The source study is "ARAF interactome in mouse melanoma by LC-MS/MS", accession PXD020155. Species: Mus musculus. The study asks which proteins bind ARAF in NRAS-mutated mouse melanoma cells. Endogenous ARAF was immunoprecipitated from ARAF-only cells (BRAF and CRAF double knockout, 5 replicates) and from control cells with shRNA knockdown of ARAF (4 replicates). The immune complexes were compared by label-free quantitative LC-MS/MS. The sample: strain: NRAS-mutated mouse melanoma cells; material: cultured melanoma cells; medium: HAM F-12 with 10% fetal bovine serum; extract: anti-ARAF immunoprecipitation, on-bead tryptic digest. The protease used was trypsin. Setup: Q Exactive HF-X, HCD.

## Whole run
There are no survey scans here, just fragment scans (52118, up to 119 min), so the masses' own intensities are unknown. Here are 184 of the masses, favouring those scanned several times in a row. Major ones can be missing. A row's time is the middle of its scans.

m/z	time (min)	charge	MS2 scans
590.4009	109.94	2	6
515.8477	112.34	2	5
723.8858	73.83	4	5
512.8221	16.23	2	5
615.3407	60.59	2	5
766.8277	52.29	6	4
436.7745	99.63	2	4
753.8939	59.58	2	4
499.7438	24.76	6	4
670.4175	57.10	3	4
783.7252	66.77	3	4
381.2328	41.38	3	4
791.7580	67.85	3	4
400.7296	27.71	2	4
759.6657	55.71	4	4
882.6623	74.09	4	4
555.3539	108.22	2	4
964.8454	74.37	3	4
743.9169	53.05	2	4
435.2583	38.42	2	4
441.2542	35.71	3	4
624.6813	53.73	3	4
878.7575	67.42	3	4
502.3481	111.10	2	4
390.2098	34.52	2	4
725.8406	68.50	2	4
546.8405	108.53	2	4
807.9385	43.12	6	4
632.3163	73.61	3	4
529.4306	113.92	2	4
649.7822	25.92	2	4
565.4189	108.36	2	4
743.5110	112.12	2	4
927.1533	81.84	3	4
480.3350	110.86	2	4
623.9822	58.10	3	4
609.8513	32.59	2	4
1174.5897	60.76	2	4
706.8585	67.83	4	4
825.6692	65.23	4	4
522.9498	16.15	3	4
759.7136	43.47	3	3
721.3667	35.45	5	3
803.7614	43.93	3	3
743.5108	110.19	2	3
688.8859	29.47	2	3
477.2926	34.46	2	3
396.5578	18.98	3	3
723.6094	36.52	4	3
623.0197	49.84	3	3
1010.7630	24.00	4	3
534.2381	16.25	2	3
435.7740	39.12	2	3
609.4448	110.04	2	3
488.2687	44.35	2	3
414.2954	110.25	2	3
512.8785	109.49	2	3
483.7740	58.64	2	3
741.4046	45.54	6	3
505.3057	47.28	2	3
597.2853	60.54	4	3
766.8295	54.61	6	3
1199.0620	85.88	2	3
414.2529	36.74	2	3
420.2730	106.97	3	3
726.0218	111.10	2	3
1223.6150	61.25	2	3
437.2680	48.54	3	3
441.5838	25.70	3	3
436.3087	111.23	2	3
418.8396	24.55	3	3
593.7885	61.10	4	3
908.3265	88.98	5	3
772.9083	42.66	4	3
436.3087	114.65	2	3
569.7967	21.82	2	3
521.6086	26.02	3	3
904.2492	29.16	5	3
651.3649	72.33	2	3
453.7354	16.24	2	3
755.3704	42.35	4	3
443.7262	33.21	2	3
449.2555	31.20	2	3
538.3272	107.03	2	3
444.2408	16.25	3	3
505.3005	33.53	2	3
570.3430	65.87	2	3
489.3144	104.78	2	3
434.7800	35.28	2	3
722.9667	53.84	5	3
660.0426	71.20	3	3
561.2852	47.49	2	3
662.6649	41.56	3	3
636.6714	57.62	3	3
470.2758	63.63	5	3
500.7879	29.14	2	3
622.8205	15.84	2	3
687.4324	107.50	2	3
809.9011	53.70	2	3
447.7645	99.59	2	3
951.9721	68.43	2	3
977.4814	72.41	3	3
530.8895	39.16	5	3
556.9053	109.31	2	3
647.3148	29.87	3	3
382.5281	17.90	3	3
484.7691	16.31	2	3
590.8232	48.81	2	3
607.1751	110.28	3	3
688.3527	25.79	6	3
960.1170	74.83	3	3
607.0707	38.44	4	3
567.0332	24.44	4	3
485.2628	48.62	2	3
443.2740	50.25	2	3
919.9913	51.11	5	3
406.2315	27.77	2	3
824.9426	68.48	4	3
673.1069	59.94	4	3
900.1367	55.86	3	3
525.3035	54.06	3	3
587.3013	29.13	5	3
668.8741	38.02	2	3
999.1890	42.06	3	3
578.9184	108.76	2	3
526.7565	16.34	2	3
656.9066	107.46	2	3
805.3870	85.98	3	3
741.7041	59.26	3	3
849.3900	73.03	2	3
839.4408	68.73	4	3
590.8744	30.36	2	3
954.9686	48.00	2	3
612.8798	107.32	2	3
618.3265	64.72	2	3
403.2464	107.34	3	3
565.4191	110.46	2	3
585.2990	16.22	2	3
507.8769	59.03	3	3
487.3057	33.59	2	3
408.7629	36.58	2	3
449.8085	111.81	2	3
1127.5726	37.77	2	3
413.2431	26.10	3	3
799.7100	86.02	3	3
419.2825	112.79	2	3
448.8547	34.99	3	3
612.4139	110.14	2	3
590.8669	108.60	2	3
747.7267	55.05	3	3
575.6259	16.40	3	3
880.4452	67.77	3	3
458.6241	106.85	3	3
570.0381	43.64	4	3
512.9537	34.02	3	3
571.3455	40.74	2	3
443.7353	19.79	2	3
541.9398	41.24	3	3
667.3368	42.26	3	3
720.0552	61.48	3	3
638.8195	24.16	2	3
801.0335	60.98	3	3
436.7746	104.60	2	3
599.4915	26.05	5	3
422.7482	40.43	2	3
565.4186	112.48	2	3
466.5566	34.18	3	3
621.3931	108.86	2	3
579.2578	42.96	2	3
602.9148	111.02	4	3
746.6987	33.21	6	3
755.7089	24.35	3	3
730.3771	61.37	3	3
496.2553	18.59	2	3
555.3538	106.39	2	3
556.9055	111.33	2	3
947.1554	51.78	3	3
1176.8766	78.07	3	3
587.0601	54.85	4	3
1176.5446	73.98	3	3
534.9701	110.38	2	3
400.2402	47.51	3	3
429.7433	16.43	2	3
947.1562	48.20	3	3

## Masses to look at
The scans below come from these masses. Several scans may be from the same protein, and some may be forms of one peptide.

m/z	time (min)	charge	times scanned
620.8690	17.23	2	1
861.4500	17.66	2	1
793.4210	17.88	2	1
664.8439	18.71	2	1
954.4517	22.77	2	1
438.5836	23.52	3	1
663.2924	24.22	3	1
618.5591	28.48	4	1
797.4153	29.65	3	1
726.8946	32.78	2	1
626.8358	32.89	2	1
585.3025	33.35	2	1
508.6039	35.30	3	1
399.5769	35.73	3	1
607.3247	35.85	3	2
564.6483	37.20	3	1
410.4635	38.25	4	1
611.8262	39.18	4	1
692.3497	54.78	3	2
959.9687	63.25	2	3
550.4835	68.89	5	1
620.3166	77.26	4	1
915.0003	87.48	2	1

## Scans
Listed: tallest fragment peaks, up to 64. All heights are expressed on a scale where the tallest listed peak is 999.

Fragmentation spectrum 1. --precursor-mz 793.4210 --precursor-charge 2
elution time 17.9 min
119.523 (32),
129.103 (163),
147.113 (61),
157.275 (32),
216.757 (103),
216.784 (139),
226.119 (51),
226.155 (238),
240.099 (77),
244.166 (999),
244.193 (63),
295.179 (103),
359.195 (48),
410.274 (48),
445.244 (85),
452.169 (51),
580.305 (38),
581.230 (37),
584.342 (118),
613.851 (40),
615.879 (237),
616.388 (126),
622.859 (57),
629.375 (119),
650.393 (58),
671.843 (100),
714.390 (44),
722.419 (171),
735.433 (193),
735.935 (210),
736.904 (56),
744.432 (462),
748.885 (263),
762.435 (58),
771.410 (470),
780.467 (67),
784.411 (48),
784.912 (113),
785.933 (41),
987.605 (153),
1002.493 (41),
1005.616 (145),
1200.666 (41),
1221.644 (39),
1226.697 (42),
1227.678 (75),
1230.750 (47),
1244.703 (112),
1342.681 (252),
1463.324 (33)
Proposed peptides: {"STS[Phospho]PKPKPVPKDPK": "high"}
From: E3 ubiquitin-protein ligase MYCBP2 (Mycbp2, Q7TPH6)
Peaks accounted for: y1-H2O at 129.103 | y1 at 147.113 | y2-H2O at 226.155 | y2 at 244.166 | y3 at 359.195 | b6-H3PO4 at 580.305 | b5 at 581.230 | y5 at 584.342 | y11++ at 615.879 | b12-H3PO4++ at 622.859 | y12-H3PO4++ at 650.393 | b12++ at 671.843 | prec-H3PO4++ at 744.432 | y7 at 780.467 | prec-H2O++ at 784.411 | prec-NH3++ at 784.912 | y9-H2O at 987.605 | b9 at 1002.493 | y9 at 1005.616 | y11 at 1230.750 | b12-H3PO4 at 1244.703 | b12 at 1342.681

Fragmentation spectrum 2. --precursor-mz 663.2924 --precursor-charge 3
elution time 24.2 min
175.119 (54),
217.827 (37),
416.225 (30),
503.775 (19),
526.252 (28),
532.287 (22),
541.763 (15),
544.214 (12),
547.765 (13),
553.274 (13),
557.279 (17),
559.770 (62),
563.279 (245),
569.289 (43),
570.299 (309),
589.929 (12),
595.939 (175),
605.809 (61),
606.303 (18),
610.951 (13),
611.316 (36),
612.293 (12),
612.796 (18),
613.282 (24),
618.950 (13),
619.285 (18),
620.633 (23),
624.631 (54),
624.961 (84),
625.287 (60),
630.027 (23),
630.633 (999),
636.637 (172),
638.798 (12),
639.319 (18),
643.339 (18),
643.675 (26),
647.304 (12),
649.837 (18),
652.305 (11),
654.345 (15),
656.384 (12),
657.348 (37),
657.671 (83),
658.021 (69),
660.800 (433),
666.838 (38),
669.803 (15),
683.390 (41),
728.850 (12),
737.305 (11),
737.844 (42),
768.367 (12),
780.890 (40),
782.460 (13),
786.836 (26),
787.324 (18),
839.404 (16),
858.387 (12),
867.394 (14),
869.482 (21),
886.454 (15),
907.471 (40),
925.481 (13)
Proposed peptides: {"SDGRTSSGFRAES[Phospho]PGPGSR": "high"}
From: E3 ubiquitin-protein ligase MYCBP2 (Mycbp2, Q7TPH6)
Peaks accounted for: y1 at 175.119 | y4 at 416.225 | b10++ at 526.252 | y6-NH3 at 553.274 | y6 at 570.299 | y17+++ at 595.939 | prec-H3PO4+++ at 630.633 | y7-H3PO4 at 639.319 | b13-H3PO4++ at 660.800 | y7 at 737.305 | b15-H3PO4++ at 737.844 | y8-H3PO4 at 768.367 | b15++ at 786.836 | y9-H3PO4 at 839.404 | b18-H3PO4++ at 858.387

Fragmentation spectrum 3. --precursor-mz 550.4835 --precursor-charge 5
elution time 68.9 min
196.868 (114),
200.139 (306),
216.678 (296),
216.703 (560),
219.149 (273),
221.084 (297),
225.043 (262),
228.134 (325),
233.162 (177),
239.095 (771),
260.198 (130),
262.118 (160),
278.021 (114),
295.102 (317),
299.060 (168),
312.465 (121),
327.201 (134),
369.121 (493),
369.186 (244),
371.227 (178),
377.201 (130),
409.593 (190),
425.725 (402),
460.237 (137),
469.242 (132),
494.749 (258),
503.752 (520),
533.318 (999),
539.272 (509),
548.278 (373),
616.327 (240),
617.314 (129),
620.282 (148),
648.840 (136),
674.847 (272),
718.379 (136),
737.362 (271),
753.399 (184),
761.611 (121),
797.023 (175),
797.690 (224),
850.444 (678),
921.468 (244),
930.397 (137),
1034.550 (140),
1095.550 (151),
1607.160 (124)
Proposed peptides: {"NRHSLEISSALNMFNIAPHGPDISK": "high"}
From: E3 ubiquitin-protein ligase MYCBP2 (Mycbp2, Q7TPH6)
Peaks accounted for: b6++ at 369.186 | y7++ at 377.201 | b7++ at 425.725 | b8-H2O++ at 460.237 | b8++ at 469.242 | b9-H2O++ at 503.752 | b10-H2O++ at 539.272 | b10++ at 548.278 | y6 at 616.327 | b6 at 737.362 | y7 at 753.399 | b7 at 850.444 | y9 at 921.468 | y10 at 1034.550 | b10 at 1095.550

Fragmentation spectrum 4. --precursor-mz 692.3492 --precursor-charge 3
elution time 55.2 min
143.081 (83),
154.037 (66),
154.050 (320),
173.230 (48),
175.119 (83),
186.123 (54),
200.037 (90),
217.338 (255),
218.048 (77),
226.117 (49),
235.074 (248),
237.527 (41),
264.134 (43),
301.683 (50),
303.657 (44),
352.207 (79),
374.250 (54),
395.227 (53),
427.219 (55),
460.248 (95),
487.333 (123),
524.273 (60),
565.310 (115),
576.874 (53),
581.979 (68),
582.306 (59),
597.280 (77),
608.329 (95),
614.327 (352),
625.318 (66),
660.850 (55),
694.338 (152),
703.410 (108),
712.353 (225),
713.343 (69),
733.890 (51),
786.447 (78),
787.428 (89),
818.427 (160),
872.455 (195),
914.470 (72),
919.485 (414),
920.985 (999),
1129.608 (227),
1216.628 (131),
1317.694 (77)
Proposed peptides: {"SM[Oxidation]PPSLETSPITDTDLAKR": "very high"}
From: E3 ubiquitin-protein ligase MYCBP2 (Mycbp2, Q7TPH6)
Peaks accounted for: y1 at 175.119 | b2 at 235.074 | y5++ at 301.683 | y6++ at 352.207 | y3 at 374.250 | internal-PPSL at 395.227 | internal-PSLE at 427.219 | y8++ at 460.248 | y4 at 487.333 | internal-PPSLE at 524.273 | y10++ at 565.310 | y17+++ at 614.327 | internal-PPSLET at 625.318 | b7-CH4SO at 694.338 | y6 at 703.410 | y7 at 818.427 | y16++ at 872.455 | y8 at 919.485 | y17++ at 920.985 | y10 at 1129.608 | y12 at 1317.694

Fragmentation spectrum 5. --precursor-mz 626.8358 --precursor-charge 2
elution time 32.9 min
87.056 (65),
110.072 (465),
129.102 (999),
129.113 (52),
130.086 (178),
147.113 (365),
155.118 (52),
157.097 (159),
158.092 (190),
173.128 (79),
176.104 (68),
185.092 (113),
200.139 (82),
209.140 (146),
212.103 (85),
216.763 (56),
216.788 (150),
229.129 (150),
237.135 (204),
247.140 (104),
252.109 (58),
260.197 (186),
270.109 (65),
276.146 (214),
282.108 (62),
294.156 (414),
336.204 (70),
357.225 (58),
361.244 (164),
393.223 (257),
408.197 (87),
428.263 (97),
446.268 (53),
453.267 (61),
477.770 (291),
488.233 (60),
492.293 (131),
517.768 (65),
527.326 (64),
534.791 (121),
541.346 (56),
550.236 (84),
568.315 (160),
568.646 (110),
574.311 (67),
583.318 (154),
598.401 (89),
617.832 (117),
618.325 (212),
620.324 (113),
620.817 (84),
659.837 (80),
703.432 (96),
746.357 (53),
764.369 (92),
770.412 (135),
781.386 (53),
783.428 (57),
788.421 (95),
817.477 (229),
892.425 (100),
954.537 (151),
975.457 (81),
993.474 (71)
Proposed peptides: {"SPNHNTLQTLK": "very high"}
From: E3 ubiquitin-protein ligase MYCBP2 (Mycbp2, Q7TPH6)
Peaks accounted for: Imm-N at 87.056 | Imm-H at 110.072 | y1-H2O at 129.102 | y1-NH3 at 130.086 | y1 at 147.113 | a2 at 157.097 | b2 at 185.092 | internal-PN at 212.103 | internal-NH at 252.109 | y2 at 260.197 | b3-NH3 at 282.108 | y3 at 361.244 | y8++ at 477.770 | b9-H2O++ at 488.233 | y9++ at 534.791 | b5 at 550.236 | y10-H2O++ at 574.311 | y10++ at 583.318 | prec-H2O++ at 617.832 | prec-NH3++ at 618.325 | y6 at 703.432 | b7-H2O at 746.357 | b7 at 764.369 | y7 at 817.477 | b8 at 892.425 | y8 at 954.537 | b9-H2O at 975.457 | b9 at 993.474

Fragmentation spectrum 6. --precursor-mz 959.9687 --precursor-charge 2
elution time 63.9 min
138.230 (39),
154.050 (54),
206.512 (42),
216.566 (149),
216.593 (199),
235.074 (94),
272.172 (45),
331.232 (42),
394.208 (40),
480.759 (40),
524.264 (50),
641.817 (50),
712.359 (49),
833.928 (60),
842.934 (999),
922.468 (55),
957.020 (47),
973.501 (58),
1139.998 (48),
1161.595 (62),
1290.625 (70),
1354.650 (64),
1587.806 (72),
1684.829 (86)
Compared with scan 4, this peptide measures about 156.10 Da lighter. Shared peaks include scan 4's b2. Shifted by that mass, divided by the ion's charge: scan 4's y4 to 331.232 (y3 here), y12 to 1161.595 (y11 here), y17++ to 842.934 (y16++ here).
Proposed peptides: {"SM[Oxidation]PPSLETSPITDTDLAK": "high"}
From: E3 ubiquitin-protein ligase MYCBP2 (Mycbp2, Q7TPH6)
Peaks accounted for: b2 at 235.074 | y3 at 331.232 | y16-H2O++ at 833.928 | y16++ at 842.934 | y11 at 1161.595 | y12 at 1290.625 | y15 at 1587.806

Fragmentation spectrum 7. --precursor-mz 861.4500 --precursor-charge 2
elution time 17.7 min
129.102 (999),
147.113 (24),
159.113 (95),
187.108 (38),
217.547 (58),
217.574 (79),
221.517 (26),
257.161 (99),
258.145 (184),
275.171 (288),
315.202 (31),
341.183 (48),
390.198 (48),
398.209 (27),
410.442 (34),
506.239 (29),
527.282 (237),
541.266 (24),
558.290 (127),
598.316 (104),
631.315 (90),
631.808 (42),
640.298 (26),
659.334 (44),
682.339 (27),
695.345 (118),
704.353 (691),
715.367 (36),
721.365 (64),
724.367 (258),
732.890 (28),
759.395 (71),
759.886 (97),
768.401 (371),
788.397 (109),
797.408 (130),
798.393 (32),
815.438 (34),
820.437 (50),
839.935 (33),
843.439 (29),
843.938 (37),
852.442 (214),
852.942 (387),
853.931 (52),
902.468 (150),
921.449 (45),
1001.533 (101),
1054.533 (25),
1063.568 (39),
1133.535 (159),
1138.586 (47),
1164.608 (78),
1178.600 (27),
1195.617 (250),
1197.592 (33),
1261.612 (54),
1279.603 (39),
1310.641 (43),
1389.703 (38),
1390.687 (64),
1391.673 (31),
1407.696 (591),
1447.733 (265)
Proposed peptides: {"SVKPDGHVSRTPADQK": "very high"}
From: E3 ubiquitin-protein ligase MYCBP2 (Mycbp2, Q7TPH6)
Peaks accounted for: y1-H2O at 129.102 | y1 at 147.113 | a2 at 159.113 | b2 at 187.108 | y2-H2O at 257.161 | y2-NH3 at 258.145 | y2 at 275.171 | b3 at 315.202 | internal-KPD at 341.183 | y3 at 390.198 | internal-PDGHV at 506.239 | b5 at 527.282 | y5-NH3 at 541.266 | y5 at 558.290 | y11++ at 598.316 | y6 at 659.334 | y13-H2O++ at 695.345 | y13++ at 704.353 | b14-H2O++ at 715.367 | b7 at 721.365 | b14++ at 724.367 | y14-H2O++ at 759.395 | y14-NH3++ at 759.886 | y14++ at 768.401 | b15++ at 788.397 | y7 at 815.438 | b8 at 820.437 | prec-H2O++ at 852.442 | prec-NH3++ at 852.942 | y8 at 902.468 | y9 at 1001.533 | b10 at 1063.568 | y10 at 1138.586 | b11 at 1164.608 | y11-NH3 at 1178.600 | y11 at 1195.617 | y12 at 1310.641 | y13-H2O at 1389.703 | y13-NH3 at 1390.687 | y13 at 1407.696 | b14 at 1447.733

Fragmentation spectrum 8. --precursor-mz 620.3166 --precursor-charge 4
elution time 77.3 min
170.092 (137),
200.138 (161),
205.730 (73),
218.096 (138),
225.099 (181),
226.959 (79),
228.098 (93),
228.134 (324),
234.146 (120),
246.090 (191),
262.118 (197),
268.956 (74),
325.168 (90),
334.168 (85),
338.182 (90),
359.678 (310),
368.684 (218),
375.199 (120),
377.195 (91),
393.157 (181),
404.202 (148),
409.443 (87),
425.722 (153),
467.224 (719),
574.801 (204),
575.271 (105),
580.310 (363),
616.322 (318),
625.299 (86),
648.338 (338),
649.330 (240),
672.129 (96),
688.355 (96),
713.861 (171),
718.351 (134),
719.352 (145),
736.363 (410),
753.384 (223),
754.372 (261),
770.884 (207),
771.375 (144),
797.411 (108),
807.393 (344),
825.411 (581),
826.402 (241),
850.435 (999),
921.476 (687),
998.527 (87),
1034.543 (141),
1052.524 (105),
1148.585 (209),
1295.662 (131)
Relative to scan 3, the neutral mass is about 270.14 Da lighter. The peaks in common include scan 3's y6, y7, y7++, y9 and y10. Moved by the same mass, divided by the ion's charge: scan 3's b6 to 467.224 (b4 here), b7 to 580.310 (b5 here), b8++ to 334.168 (b6++ here), b10 to 825.411 (b8 here).
Proposed peptides: {"HSLEISSALNMFNIAPHGPDISK": "very high"}
From: E3 ubiquitin-protein ligase MYCBP2 (Mycbp2, Q7TPH6)
Peaks accounted for: internal-LN-CO at 200.138 | internal-NM-CO at 218.096 | b2 at 225.099 | internal-LN at 228.134 | y2 at 234.146 | internal-NM at 246.090 | internal-FN at 262.118 | b6-H2O++ at 325.168 | b6++ at 334.168 | b3 at 338.182 | b7-H2O++ at 368.684 | internal-FNI at 375.199 | y7++ at 377.195 | internal-NMF at 393.157 | b8-H2O++ at 404.202 | y8++ at 425.722 | b4 at 467.224 | y11++ at 574.801 | b5 at 580.310 | y6 at 616.322 | y12++ at 648.338 | b6-H2O at 649.330 | y13++ at 713.861 | b7-H2O at 736.363 | y7 at 753.384 | b7 at 754.372 | y14++ at 770.884 | a8 at 797.411 | b8-H2O at 807.393 | b8 at 825.411 | y8 at 850.435 | y9 at 921.476 | y10 at 1034.543 | b10 at 1052.524 | y11 at 1148.585 | y12 at 1295.662

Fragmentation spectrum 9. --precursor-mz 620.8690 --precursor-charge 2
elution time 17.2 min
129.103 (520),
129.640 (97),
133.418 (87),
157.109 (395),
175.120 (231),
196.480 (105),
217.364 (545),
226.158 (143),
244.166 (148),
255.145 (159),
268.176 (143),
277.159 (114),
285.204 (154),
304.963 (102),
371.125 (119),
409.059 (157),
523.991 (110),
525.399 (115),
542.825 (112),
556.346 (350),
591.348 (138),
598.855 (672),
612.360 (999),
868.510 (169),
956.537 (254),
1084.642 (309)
Proposed peptides: {"RKPMQVKTPR": "high"}
From: E3 ubiquitin-protein ligase MYCBP2 (Mycbp2, Q7TPH6)
Peaks accounted for: y1-H2O at 157.109 | y1 at 175.120 | y2-NH3 at 255.145 | b2-NH3 at 268.176 | b2 at 285.204 | y9++ at 542.825 | prec-NH3++ at 612.360 | b7 at 868.510 | y8 at 956.537 | y9 at 1084.642

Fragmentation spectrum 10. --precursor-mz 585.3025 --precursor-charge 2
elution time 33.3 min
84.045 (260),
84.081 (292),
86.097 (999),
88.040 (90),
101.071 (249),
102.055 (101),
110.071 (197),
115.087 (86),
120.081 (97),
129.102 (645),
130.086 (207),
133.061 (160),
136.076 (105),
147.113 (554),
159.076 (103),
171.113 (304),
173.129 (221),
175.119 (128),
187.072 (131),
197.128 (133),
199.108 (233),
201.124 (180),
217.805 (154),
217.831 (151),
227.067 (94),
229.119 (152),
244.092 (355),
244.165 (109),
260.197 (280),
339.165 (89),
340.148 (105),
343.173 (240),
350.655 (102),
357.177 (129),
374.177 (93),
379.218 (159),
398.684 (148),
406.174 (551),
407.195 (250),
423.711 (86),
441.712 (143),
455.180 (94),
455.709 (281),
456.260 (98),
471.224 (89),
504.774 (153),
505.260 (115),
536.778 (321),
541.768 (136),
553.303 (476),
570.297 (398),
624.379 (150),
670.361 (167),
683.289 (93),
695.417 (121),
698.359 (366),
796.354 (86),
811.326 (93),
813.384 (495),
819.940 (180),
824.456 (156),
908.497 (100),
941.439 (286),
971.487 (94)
Proposed peptides: {"PTM[Oxidation]EAHQVIK": "very high"}
From: E3 ubiquitin-protein ligase MYCBP2 (Mycbp2, Q7TPH6)
Peaks accounted for: Imm-E-H2O at 84.045 | Imm-K-NH3 at 84.081 | Imm-L/I at 86.097 | Imm-Q at 101.071 | Imm-E at 102.055 | Imm-H at 110.071 | y1-H2O at 129.102 | y1-NH3 at 130.086 | y1 at 147.113 | a2 at 171.113 | b2 at 199.108 | y2 at 260.197 | b7++ at 406.174 | b8++ at 455.709 | y9-CH4SO++ at 504.774 | y9++ at 536.778 | prec-CH4SO++ at 553.303 | y5 at 624.379 | b6 at 683.289 | y6 at 695.417 | b7 at 811.326 | y7 at 824.456 | y8 at 971.487

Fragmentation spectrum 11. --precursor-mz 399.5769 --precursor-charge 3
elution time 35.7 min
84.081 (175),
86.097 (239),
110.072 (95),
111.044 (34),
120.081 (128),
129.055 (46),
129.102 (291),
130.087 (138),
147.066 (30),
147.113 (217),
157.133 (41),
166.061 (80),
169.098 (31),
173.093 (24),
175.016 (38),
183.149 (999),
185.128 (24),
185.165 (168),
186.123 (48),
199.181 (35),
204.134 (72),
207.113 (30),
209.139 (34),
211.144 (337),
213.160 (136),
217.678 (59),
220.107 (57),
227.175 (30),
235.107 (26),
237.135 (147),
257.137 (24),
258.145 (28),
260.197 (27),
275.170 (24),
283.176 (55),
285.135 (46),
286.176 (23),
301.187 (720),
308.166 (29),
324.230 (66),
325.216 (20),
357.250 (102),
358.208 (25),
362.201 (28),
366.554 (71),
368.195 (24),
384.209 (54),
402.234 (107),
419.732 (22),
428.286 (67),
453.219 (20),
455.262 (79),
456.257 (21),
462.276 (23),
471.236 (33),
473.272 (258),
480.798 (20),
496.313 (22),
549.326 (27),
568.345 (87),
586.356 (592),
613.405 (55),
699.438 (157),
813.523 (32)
Proposed peptides: {"VHFSIGKAPLK": "very high"}
From: E3 ubiquitin-protein ligase MYCBP2 (Mycbp2, Q7TPH6)
Peaks accounted for: Imm-K-NH3 at 84.081 | Imm-L/I at 86.097 | Imm-H at 110.072 | Imm-F at 120.081 | y1-H2O at 129.102 | y1-NH3 at 130.087 | y1 at 147.113 | a2 at 209.139 | b2 at 237.135 | internal-SIG at 258.145 | y2 at 260.197 | y3 at 357.250 | y10+++ at 366.554 | y4 at 428.286 | b4 at 471.236 | y9++ at 480.798 | y10++ at 549.326 | y6 at 613.405 | y8 at 813.523

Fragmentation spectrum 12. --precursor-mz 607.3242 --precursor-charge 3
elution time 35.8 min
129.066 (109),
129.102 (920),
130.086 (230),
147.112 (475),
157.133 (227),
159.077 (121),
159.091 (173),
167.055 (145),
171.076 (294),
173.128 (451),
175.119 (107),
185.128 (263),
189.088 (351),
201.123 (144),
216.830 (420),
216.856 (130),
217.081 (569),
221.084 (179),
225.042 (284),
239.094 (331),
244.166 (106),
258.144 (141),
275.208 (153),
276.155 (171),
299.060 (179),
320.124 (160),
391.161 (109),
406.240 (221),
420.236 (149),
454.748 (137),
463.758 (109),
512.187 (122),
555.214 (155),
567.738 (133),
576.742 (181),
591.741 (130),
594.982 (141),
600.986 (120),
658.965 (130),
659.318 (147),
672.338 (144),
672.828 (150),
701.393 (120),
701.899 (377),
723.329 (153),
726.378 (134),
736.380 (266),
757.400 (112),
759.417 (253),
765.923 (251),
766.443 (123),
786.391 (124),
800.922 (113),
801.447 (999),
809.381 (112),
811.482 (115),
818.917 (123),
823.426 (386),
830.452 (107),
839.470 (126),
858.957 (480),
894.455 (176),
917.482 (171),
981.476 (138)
Proposed peptides: {"KPRGTEGLSASESLM[Oxidation]LK": "high"}
From: E3 ubiquitin-protein ligase MYCBP2 (Mycbp2, Q7TPH6)
Peaks accounted for: y1-H2O at 129.102 | y1-NH3 at 130.086 | y1 at 147.112 | b8++ at 420.236 | b9-H2O++ at 454.748 | b9++ at 463.758 | b7 at 726.378 | y6 at 736.380 | y7-CH4SO at 759.417 | y7 at 823.426 | y8-CH4SO at 830.452 | b8 at 839.470 | y8 at 894.455 | y9-CH4SO at 917.482 | y9 at 981.476

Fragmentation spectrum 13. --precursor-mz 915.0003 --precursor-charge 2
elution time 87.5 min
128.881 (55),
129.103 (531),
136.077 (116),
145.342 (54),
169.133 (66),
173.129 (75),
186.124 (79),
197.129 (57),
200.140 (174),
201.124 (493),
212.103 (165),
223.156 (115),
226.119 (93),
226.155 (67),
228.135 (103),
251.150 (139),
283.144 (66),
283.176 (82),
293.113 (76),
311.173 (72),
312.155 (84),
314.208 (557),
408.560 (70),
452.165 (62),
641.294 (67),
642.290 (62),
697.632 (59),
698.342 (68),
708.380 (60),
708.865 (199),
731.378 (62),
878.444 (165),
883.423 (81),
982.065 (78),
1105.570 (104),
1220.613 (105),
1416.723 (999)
Proposed peptides: {"SLLVPVDNIFNASQGVR": "high"}
From: E3 ubiquitin-protein ligase MYCBP2 (Mycbp2, Q7TPH6)
Peaks accounted for: internal-VP-CO at 169.133 | a2 at 173.129 | internal-VP at 197.129 | internal-NI-CO at 200.140 | b2 at 201.124 | internal-NI at 228.135 | internal-PVD at 312.155 | b3 at 314.208 | y13++ at 708.865 | y7 at 731.378 | y8 at 878.444 | y10 at 1105.570 | y13 at 1416.723

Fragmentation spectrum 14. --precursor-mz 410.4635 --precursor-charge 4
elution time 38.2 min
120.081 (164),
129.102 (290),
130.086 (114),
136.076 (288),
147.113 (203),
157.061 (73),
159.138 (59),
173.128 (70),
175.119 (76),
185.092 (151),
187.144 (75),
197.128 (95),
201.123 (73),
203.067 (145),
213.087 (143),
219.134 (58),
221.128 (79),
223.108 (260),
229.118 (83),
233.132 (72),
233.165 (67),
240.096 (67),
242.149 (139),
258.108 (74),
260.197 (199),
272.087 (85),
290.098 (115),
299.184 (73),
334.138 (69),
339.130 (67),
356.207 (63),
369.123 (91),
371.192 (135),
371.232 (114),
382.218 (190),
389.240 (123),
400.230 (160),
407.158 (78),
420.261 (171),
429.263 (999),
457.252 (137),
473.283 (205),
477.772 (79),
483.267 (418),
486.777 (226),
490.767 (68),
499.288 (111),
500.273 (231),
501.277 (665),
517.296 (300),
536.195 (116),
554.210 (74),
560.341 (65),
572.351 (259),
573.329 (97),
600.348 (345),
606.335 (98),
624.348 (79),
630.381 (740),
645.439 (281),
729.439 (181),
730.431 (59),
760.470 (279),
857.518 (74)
Proposed peptides: {"SDSYTLDPDTLRKK": "very high"}
From: E3 ubiquitin-protein ligase MYCBP2 (Mycbp2, Q7TPH6)
Peaks accounted for: y1-H2O at 129.102 | y1-NH3 at 130.086 | Imm-Y at 136.076 | y1 at 147.113 | b2 at 203.067 | b3-H2O at 272.087 | b3 at 290.098 | y7-H2O++ at 420.261 | y7++ at 429.263 | y8-H2O++ at 477.772 | y8++ at 486.777 | b5-H2O at 536.195 | b5 at 554.210 | y5 at 645.439 | y6 at 760.470 | y7 at 857.518
Apparently also in the isolation window: RAATTVLQELK, charge 3, m/z 410.58; its peaks: y2 at 260.197 | b3 at 299.184 | y3 at 389.240 | b4 at 400.230 | b5 at 501.277 | y4 at 517.296 | b6 at 600.348 | y5 at 630.381

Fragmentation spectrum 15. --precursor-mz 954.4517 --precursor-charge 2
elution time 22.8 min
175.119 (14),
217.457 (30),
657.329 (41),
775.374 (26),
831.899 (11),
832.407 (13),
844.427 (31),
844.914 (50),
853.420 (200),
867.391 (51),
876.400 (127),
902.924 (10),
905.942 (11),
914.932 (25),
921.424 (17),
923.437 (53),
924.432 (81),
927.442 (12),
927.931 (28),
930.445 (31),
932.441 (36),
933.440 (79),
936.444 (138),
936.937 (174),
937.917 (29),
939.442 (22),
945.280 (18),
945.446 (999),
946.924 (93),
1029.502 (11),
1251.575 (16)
Proposed peptides: {"SDGRTSSGFRAESPGPGSR": "low"}
From: E3 ubiquitin-protein ligase MYCBP2 (Mycbp2, Q7TPH6), if the peptide is right
Peaks accounted for: y1 at 175.119 | y7 at 657.329 | y17-NH3++ at 844.914 | y17++ at 853.420 | b18++ at 867.391 | prec-H2O++ at 945.446 | b12 at 1251.575

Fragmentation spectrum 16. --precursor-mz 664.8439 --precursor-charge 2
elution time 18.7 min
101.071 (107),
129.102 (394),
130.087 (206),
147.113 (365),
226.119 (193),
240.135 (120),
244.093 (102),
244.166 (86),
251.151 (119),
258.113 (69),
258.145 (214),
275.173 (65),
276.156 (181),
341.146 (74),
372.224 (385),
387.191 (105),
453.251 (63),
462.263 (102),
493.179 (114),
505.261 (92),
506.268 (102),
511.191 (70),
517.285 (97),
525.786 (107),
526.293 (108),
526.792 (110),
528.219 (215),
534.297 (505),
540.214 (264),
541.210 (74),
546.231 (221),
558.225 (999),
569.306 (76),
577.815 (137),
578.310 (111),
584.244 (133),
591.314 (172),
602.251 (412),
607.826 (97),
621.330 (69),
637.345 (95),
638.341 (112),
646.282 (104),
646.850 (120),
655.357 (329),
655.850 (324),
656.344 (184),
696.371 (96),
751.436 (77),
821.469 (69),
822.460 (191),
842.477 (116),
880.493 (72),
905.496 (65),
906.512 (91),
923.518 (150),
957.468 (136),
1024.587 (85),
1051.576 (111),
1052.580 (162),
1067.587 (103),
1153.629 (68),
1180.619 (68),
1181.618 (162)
Proposed peptides: {"SSSPQDKNLPQK": "very high"}
From: E3 ubiquitin-protein ligase MYCBP2 (Mycbp2, Q7TPH6)
Peaks accounted for: Imm-Q at 101.071 | y1-H2O at 129.102 | y1-NH3 at 130.087 | y1 at 147.113 | b3-H2O at 244.093 | y2-NH3 at 258.145 | y2 at 275.173 | b4-H2O at 341.146 | y3 at 372.224 | y9-NH3++ at 525.786 | y9++ at 534.297 | y10-NH3++ at 569.306 | y10++ at 577.815 | b6 at 602.251 | y11++ at 621.330 | prec-H2O++ at 655.850 | internal-PQDKNL at 696.371 | y7 at 842.477 | b9 at 957.468 | y9 at 1067.587

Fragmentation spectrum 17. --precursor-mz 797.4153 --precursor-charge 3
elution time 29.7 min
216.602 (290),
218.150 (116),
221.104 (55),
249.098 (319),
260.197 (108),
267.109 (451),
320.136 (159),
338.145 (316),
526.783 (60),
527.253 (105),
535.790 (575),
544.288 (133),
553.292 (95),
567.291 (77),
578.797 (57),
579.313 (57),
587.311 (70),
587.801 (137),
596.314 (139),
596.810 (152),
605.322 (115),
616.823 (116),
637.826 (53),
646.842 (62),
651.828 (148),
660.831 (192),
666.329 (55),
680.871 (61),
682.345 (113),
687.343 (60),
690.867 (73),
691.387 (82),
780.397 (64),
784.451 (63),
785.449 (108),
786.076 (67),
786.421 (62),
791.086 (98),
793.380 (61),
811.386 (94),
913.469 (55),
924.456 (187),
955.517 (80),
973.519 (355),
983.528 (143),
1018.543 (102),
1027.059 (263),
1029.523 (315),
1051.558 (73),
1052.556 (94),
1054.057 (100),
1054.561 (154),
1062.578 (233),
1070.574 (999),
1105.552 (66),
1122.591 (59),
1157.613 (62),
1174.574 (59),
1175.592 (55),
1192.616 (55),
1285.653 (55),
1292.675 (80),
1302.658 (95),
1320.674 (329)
Proposed peptides: {"EHAPIRSSLNSQPPTEEKEIK": "high"}
From: E3 ubiquitin-protein ligase MYCBP2 (Mycbp2, Q7TPH6)
Peaks accounted for: b2-H2O at 249.098 | y2 at 260.197 | b2 at 267.109 | b3-H2O at 320.136 | b3 at 338.145 | y9-H2O++ at 526.783 | y9++ at 535.790 | b10-H2O++ at 544.288 | b10++ at 553.292 | b11-H2O++ at 587.801 | b11++ at 596.810 | b12-H2O++ at 651.828 | b12++ at 660.831 | internal-PPTEEK at 682.345 | y16-NH3++ at 913.469 | y8-H2O at 955.517 | y8 at 973.519 | y18-NH3++ at 1018.543 | y18++ at 1027.059 | y9-H2O at 1052.556 | y19-NH3++ at 1054.057 | y19-NH3++ 13C at 1054.561 | y19++ at 1062.578 | y9 at 1070.574 | y20-NH3++ at 1122.591 | b11-H2O at 1174.574 | b11-NH3 at 1175.592 | b11 at 1192.616 | y11 at 1285.653 | a12 at 1292.675 | b12-H2O at 1302.658 | b12 at 1320.674

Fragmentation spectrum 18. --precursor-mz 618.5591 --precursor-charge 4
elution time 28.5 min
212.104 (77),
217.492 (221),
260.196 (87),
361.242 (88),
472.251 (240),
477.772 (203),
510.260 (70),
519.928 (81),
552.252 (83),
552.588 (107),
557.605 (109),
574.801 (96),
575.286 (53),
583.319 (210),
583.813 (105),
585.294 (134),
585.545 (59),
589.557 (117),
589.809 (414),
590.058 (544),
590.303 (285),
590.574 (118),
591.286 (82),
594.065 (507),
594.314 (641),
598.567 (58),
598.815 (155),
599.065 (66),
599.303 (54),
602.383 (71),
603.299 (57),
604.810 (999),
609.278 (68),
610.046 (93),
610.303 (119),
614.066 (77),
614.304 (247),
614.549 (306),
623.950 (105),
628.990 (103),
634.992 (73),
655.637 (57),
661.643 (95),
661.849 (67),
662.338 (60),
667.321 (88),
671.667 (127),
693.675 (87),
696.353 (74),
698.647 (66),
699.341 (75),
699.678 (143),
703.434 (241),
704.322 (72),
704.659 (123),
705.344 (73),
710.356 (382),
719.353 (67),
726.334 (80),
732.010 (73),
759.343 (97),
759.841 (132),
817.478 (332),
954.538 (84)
Against scan 5, this peptide measures about 1218.55 Da heavier. The peaks in common include scan 5's y2, y3, y6, y7, y8, y8++ and y10++.
Proposed peptides: {"LRSDSHSRSLS[Phospho]PNHNTLQTLK": "low", "LRSDSHSRS[Phospho]LSPNHNTLQTLK": "very low", "LRSDSHS[Phospho]RSLSPNHNTLQTLK": "very low", "LRSDS[Phospho]HSRSLSPNHNTLQTLK": "very low"}
The doubt is over which residue is modified.
From: E3 ubiquitin-protein ligase MYCBP2 (Mycbp2, Q7TPH6)
Peaks accounted for, assuming the first: internal-PN at 212.104 | y2 at 260.196 | y3 at 361.242 | b4 at 472.251 | y8++ at 477.772 | b14+++ at 552.252 | b14+++ 13C at 552.588 | y10-NH3++ at 574.801 | y10++ at 583.319 | prec-H3PO4++++ at 594.065 | prec-H3PO4++++ 13C at 594.314 | y5 at 602.383 | b11-H3PO4++ at 604.810 | prec-H2O++++ at 614.066 | prec-NH3++++ at 614.304 | prec-NH3++++ 13C at 614.549 | b16+++ at 623.950 | b17+++ at 661.643 | y17+++ at 667.321 | y6 at 703.434 | b18+++ at 704.322 | b18+++ 13C at 704.659 | b13-H3PO4++ at 710.356 | b13++ at 759.343 | b13++ 13C at 759.841 | y7 at 817.478 | y8 at 954.538

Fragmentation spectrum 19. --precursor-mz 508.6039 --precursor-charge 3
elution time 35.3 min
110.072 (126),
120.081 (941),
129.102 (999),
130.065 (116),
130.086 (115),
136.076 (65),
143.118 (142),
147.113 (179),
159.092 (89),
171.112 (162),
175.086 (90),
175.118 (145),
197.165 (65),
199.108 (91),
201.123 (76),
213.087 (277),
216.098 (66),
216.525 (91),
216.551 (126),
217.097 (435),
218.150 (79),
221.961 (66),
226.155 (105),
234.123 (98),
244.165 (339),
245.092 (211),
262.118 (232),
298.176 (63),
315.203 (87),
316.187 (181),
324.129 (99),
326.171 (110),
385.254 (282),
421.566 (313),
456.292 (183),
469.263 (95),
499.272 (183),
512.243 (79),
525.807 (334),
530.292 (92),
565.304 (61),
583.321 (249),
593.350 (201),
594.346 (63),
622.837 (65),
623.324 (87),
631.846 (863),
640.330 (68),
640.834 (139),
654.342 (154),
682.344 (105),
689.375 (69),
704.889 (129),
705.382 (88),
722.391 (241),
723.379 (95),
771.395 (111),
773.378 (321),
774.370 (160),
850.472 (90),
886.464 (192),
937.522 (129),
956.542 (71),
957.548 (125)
Proposed peptides: {"FNPDLSKEHAPIR": "very high"}
From: E3 ubiquitin-protein ligase MYCBP2 (Mycbp2, Q7TPH6)
Peaks accounted for: Imm-H at 110.072 | Imm-F at 120.081 | y1 at 175.118 | a2 at 234.123 | b2-NH3 at 245.092 | b2 at 262.118 | internal-PDL at 326.171 | y3 at 385.254 | y11+++ at 421.566 | y4 at 456.292 | y8++ at 469.263 | y9++ at 525.807 | y10++ at 583.321 | y5 at 593.350 | y11-H2O++ at 622.837 | y11-NH3++ at 623.324 | y11++ at 631.846 | y6 at 722.391 | y8 at 937.522
Apparently also in the isolation window: KLNESQAPK, charge 2, m/z 507.78; its peaks: y1 at 147.113 | y2 at 244.165 | y3 at 315.203 | y5 at 530.292 | b7 at 771.395 | y7 at 773.378 | y8 at 886.464

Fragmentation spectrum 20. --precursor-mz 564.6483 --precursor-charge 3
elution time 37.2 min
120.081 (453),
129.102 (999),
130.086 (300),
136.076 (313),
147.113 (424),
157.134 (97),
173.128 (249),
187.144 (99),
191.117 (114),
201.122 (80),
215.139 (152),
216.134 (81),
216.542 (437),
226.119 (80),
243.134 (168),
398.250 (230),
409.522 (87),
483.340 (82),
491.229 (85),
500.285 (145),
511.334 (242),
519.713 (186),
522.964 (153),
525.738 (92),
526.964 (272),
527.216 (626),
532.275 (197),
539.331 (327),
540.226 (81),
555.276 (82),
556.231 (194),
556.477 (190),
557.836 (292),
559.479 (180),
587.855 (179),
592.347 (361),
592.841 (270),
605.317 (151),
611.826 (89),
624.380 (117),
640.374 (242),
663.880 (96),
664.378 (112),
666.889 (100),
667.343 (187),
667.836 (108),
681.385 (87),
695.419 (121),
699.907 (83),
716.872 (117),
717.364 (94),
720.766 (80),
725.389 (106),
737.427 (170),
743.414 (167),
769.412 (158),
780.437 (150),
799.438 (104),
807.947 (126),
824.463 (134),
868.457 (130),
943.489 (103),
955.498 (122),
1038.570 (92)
Against scan 10, the neutral mass is about 522.33 Da heavier. Recurring here: that scan's y1, y5, y6 and y7. Moved by the same mass, divided by the ion's charge: scan 10's b7++ to 667.343 (b12++ here), b8++ to 716.872 (b13++ here).
Proposed peptides: {"TPRALPTMEAHQVIK": "very high"}
From: E3 ubiquitin-protein ligase MYCBP2 (Mycbp2, Q7TPH6)
Peaks accounted for: y1-H2O at 129.102 | y1-NH3 at 130.086 | y1 at 147.113 | b5 at 539.331 | y5 at 624.380 | b12++ at 667.343 | y6 at 695.419 | b13++ at 716.872 | b7 at 737.427 | y7 at 824.463 | b8 at 868.457 | y8 at 955.498
Apparently also in the isolation window: RLQIEESSKPVRLSQQLDK, charge 4, m/z 564.32; its peaks: b3 at 398.250 | b4 at 511.334 | b5 at 640.374 | b8 at 943.489

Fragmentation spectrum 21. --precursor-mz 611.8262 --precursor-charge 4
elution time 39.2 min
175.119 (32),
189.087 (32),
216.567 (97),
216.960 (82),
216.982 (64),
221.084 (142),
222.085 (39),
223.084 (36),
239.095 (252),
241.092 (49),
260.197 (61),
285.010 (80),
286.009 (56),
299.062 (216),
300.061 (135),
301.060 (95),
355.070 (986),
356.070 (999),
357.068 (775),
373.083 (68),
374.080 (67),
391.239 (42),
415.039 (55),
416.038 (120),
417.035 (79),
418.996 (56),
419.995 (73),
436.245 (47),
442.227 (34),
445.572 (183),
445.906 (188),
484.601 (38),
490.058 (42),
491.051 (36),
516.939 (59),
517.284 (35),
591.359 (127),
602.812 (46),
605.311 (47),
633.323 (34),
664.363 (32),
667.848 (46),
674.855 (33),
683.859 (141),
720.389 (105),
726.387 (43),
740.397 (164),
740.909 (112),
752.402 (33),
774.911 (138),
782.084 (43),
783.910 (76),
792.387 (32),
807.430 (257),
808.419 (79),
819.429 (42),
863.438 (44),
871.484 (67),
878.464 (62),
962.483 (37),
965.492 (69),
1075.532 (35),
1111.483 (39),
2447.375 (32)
Proposed peptides: {"TPADQKKPRGTEGLSASESLMLK": "high"}
From: E3 ubiquitin-protein ligase MYCBP2 (Mycbp2, Q7TPH6)
Peaks accounted for: y2 at 260.197 | y3 at 391.239 | y5 at 591.359 | b13-H2O++ at 674.855 | b13++ at 683.859 | y6 at 720.389 | b14++ at 740.397 | b7-NH3 at 752.402 | b15-H2O++ at 774.911 | b15++ at 783.910 | y7 at 807.430 | b16++ at 819.429 | y8 at 878.464 | b19-NH3++ at 962.483 | y9 at 965.492

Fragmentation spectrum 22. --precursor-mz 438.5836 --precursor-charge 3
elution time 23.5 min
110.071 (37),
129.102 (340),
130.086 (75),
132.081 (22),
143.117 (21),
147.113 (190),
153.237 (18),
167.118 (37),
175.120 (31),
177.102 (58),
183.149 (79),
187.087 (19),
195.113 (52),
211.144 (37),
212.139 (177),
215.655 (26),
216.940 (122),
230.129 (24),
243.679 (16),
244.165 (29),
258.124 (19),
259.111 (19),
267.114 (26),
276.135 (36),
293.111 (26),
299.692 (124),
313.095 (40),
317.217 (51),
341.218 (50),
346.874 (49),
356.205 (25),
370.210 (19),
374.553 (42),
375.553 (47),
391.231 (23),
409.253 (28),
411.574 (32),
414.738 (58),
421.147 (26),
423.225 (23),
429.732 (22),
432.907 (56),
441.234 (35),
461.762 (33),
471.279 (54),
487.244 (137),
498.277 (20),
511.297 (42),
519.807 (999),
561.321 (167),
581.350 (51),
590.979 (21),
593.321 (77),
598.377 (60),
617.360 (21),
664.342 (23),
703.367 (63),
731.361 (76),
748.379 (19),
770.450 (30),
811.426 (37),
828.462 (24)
Proposed peptides: {"KM[Oxidation]PLTEPLRGR": "very high"}
From: E3 ubiquitin-protein ligase MYCBP2 (Mycbp2, Q7TPH6)
Peaks accounted for: y1 at 175.120 | internal-PL-CO at 183.149 | internal-PL at 211.144 | b2-CH4SO at 212.139 | b2-H2O at 258.124 | b2-NH3 at 259.111 | b2 at 276.135 | y5++ at 299.692 | y9+++ at 346.874 | y7++ at 414.738 | prec-NH3+++ at 432.907 | internal-PLTE at 441.234 | y8++ at 471.279 | y9-NH3++ at 511.297 | y9++ at 519.807 | y10-CH4SO++ at 561.321 | y5-NH3 at 581.350 | y10++ at 593.321 | y5 at 598.377 | y7 at 828.462

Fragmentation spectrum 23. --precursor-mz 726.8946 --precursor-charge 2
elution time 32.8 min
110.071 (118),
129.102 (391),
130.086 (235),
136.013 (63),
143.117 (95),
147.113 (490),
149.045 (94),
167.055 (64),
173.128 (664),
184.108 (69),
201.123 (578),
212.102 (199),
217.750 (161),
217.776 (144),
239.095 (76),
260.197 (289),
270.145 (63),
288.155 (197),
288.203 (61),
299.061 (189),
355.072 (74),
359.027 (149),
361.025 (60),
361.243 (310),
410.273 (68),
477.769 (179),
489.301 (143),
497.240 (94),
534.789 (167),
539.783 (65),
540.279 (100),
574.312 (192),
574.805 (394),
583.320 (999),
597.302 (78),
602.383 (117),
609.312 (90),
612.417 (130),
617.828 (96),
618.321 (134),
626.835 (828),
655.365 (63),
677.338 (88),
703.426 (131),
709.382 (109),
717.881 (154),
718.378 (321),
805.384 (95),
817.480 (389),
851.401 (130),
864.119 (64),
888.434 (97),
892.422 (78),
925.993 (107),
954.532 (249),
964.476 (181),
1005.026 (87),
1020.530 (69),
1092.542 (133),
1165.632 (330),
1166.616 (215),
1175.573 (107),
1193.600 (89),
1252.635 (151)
Relative to scan 5, this peptide measures about 200.12 Da heavier. Shared peaks include scan 5's y2, y3, y6, y7, y8, y8++, y9++ and y10++. Moved by the same mass: that scan's b7 to 964.476 (b9 here), b8 to 1092.542 (b10 here), b9 to 1193.600 (b11 here).
Proposed peptides: {"SLSPNHNTLQTLK": "very high"}
From: E3 ubiquitin-protein ligase MYCBP2 (Mycbp2, Q7TPH6)
Peaks accounted for: Imm-H at 110.071 | y1-H2O at 129.102 | y1-NH3 at 130.086 | y1 at 147.113 | a2 at 173.128 | internal-PN-CO at 184.108 | b2 at 201.123 | internal-PN at 212.102 | y2 at 260.197 | b3-H2O at 270.145 | b3 at 288.155 | y3 at 361.243 | y8++ at 477.769 | y4 at 489.301 | y9++ at 534.789 | y10-H2O++ at 574.312 | y10-NH3++ at 574.805 | y10++ at 583.320 | b11++ at 597.302 | y5 at 602.383 | y11-H2O++ at 617.828 | y11-NH3++ at 618.321 | y11++ at 626.835 | internal-PNHNTL at 677.338 | y6 at 703.426 | prec-H2O++ at 717.881 | prec-NH3++ at 718.378 | y7 at 817.480 | b8 at 851.401 | y8 at 954.532 | b9 at 964.476 | b10 at 1092.542 | y10 at 1165.632 | b11-H2O at 1175.573 | b11 at 1193.600

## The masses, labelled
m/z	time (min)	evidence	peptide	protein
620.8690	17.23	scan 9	RKPMQVKTPR	Mycbp2
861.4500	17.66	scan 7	SVKPDGHVSRTPADQK	Mycbp2
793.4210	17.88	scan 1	STS[Phospho]PKPKPVPKDPK	Mycbp2
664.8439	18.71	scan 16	SSSPQDKNLPQK	Mycbp2
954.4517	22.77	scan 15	SDGRTSSGFRAESPGPGSR (uncertain)	Mycbp2, if the peptide is right
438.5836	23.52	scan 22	KM[Oxidation]PLTEPLRGR	Mycbp2
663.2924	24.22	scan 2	SDGRTSSGFRAES[Phospho]PGPGSR	Mycbp2
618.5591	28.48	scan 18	LRSDSHSRSLS[Phospho]PNHNTLQTLK (site uncertain)	Mycbp2
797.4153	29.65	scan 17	EHAPIRSSLNSQPPTEEKEIK	Mycbp2
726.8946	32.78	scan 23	SLSPNHNTLQTLK	Mycbp2
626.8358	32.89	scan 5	SPNHNTLQTLK	Mycbp2
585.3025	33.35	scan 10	PTM[Oxidation]EAHQVIK	Mycbp2
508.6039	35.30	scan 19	FNPDLSKEHAPIR	Mycbp2
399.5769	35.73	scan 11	VHFSIGKAPLK	Mycbp2
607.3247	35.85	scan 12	KPRGTEGLSASESLM[Oxidation]LK	Mycbp2
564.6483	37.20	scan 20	TPRALPTMEAHQVIK	Mycbp2
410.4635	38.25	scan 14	SDSYTLDPDTLRKK	Mycbp2
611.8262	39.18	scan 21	TPADQKKPRGTEGLSASESLMLK	Mycbp2
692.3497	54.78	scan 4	SM[Oxidation]PPSLETSPITDTDLAKR	Mycbp2
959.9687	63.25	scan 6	SM[Oxidation]PPSLETSPITDTDLAK	Mycbp2
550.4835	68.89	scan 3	NRHSLEISSALNMFNIAPHGPDISK	Mycbp2
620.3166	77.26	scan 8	HSLEISSALNMFNIAPHGPDISK	Mycbp2
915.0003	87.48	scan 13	SLLVPVDNIFNASQGVR	Mycbp2

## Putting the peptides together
- Scans 1, 2, 3, 4, 5, 6, 7, 8, 9, 10, 11, 12, 13, 14, 16, 17, 18, 19, 20, 21, 22 and 23: 22 peptides of E3 ubiquitin-protein ligase MYCBP2 (Mycbp2, Q7TPH6). These scans cover residues 2542-2558, 2813-2845, 2851-2890, 2914-2925, 2943-2981, 3039-3049, 3129-3156, 3159-3183, 3396-3417 and 3524-3542 of its 4749 residues. Scan 15 may belong here too.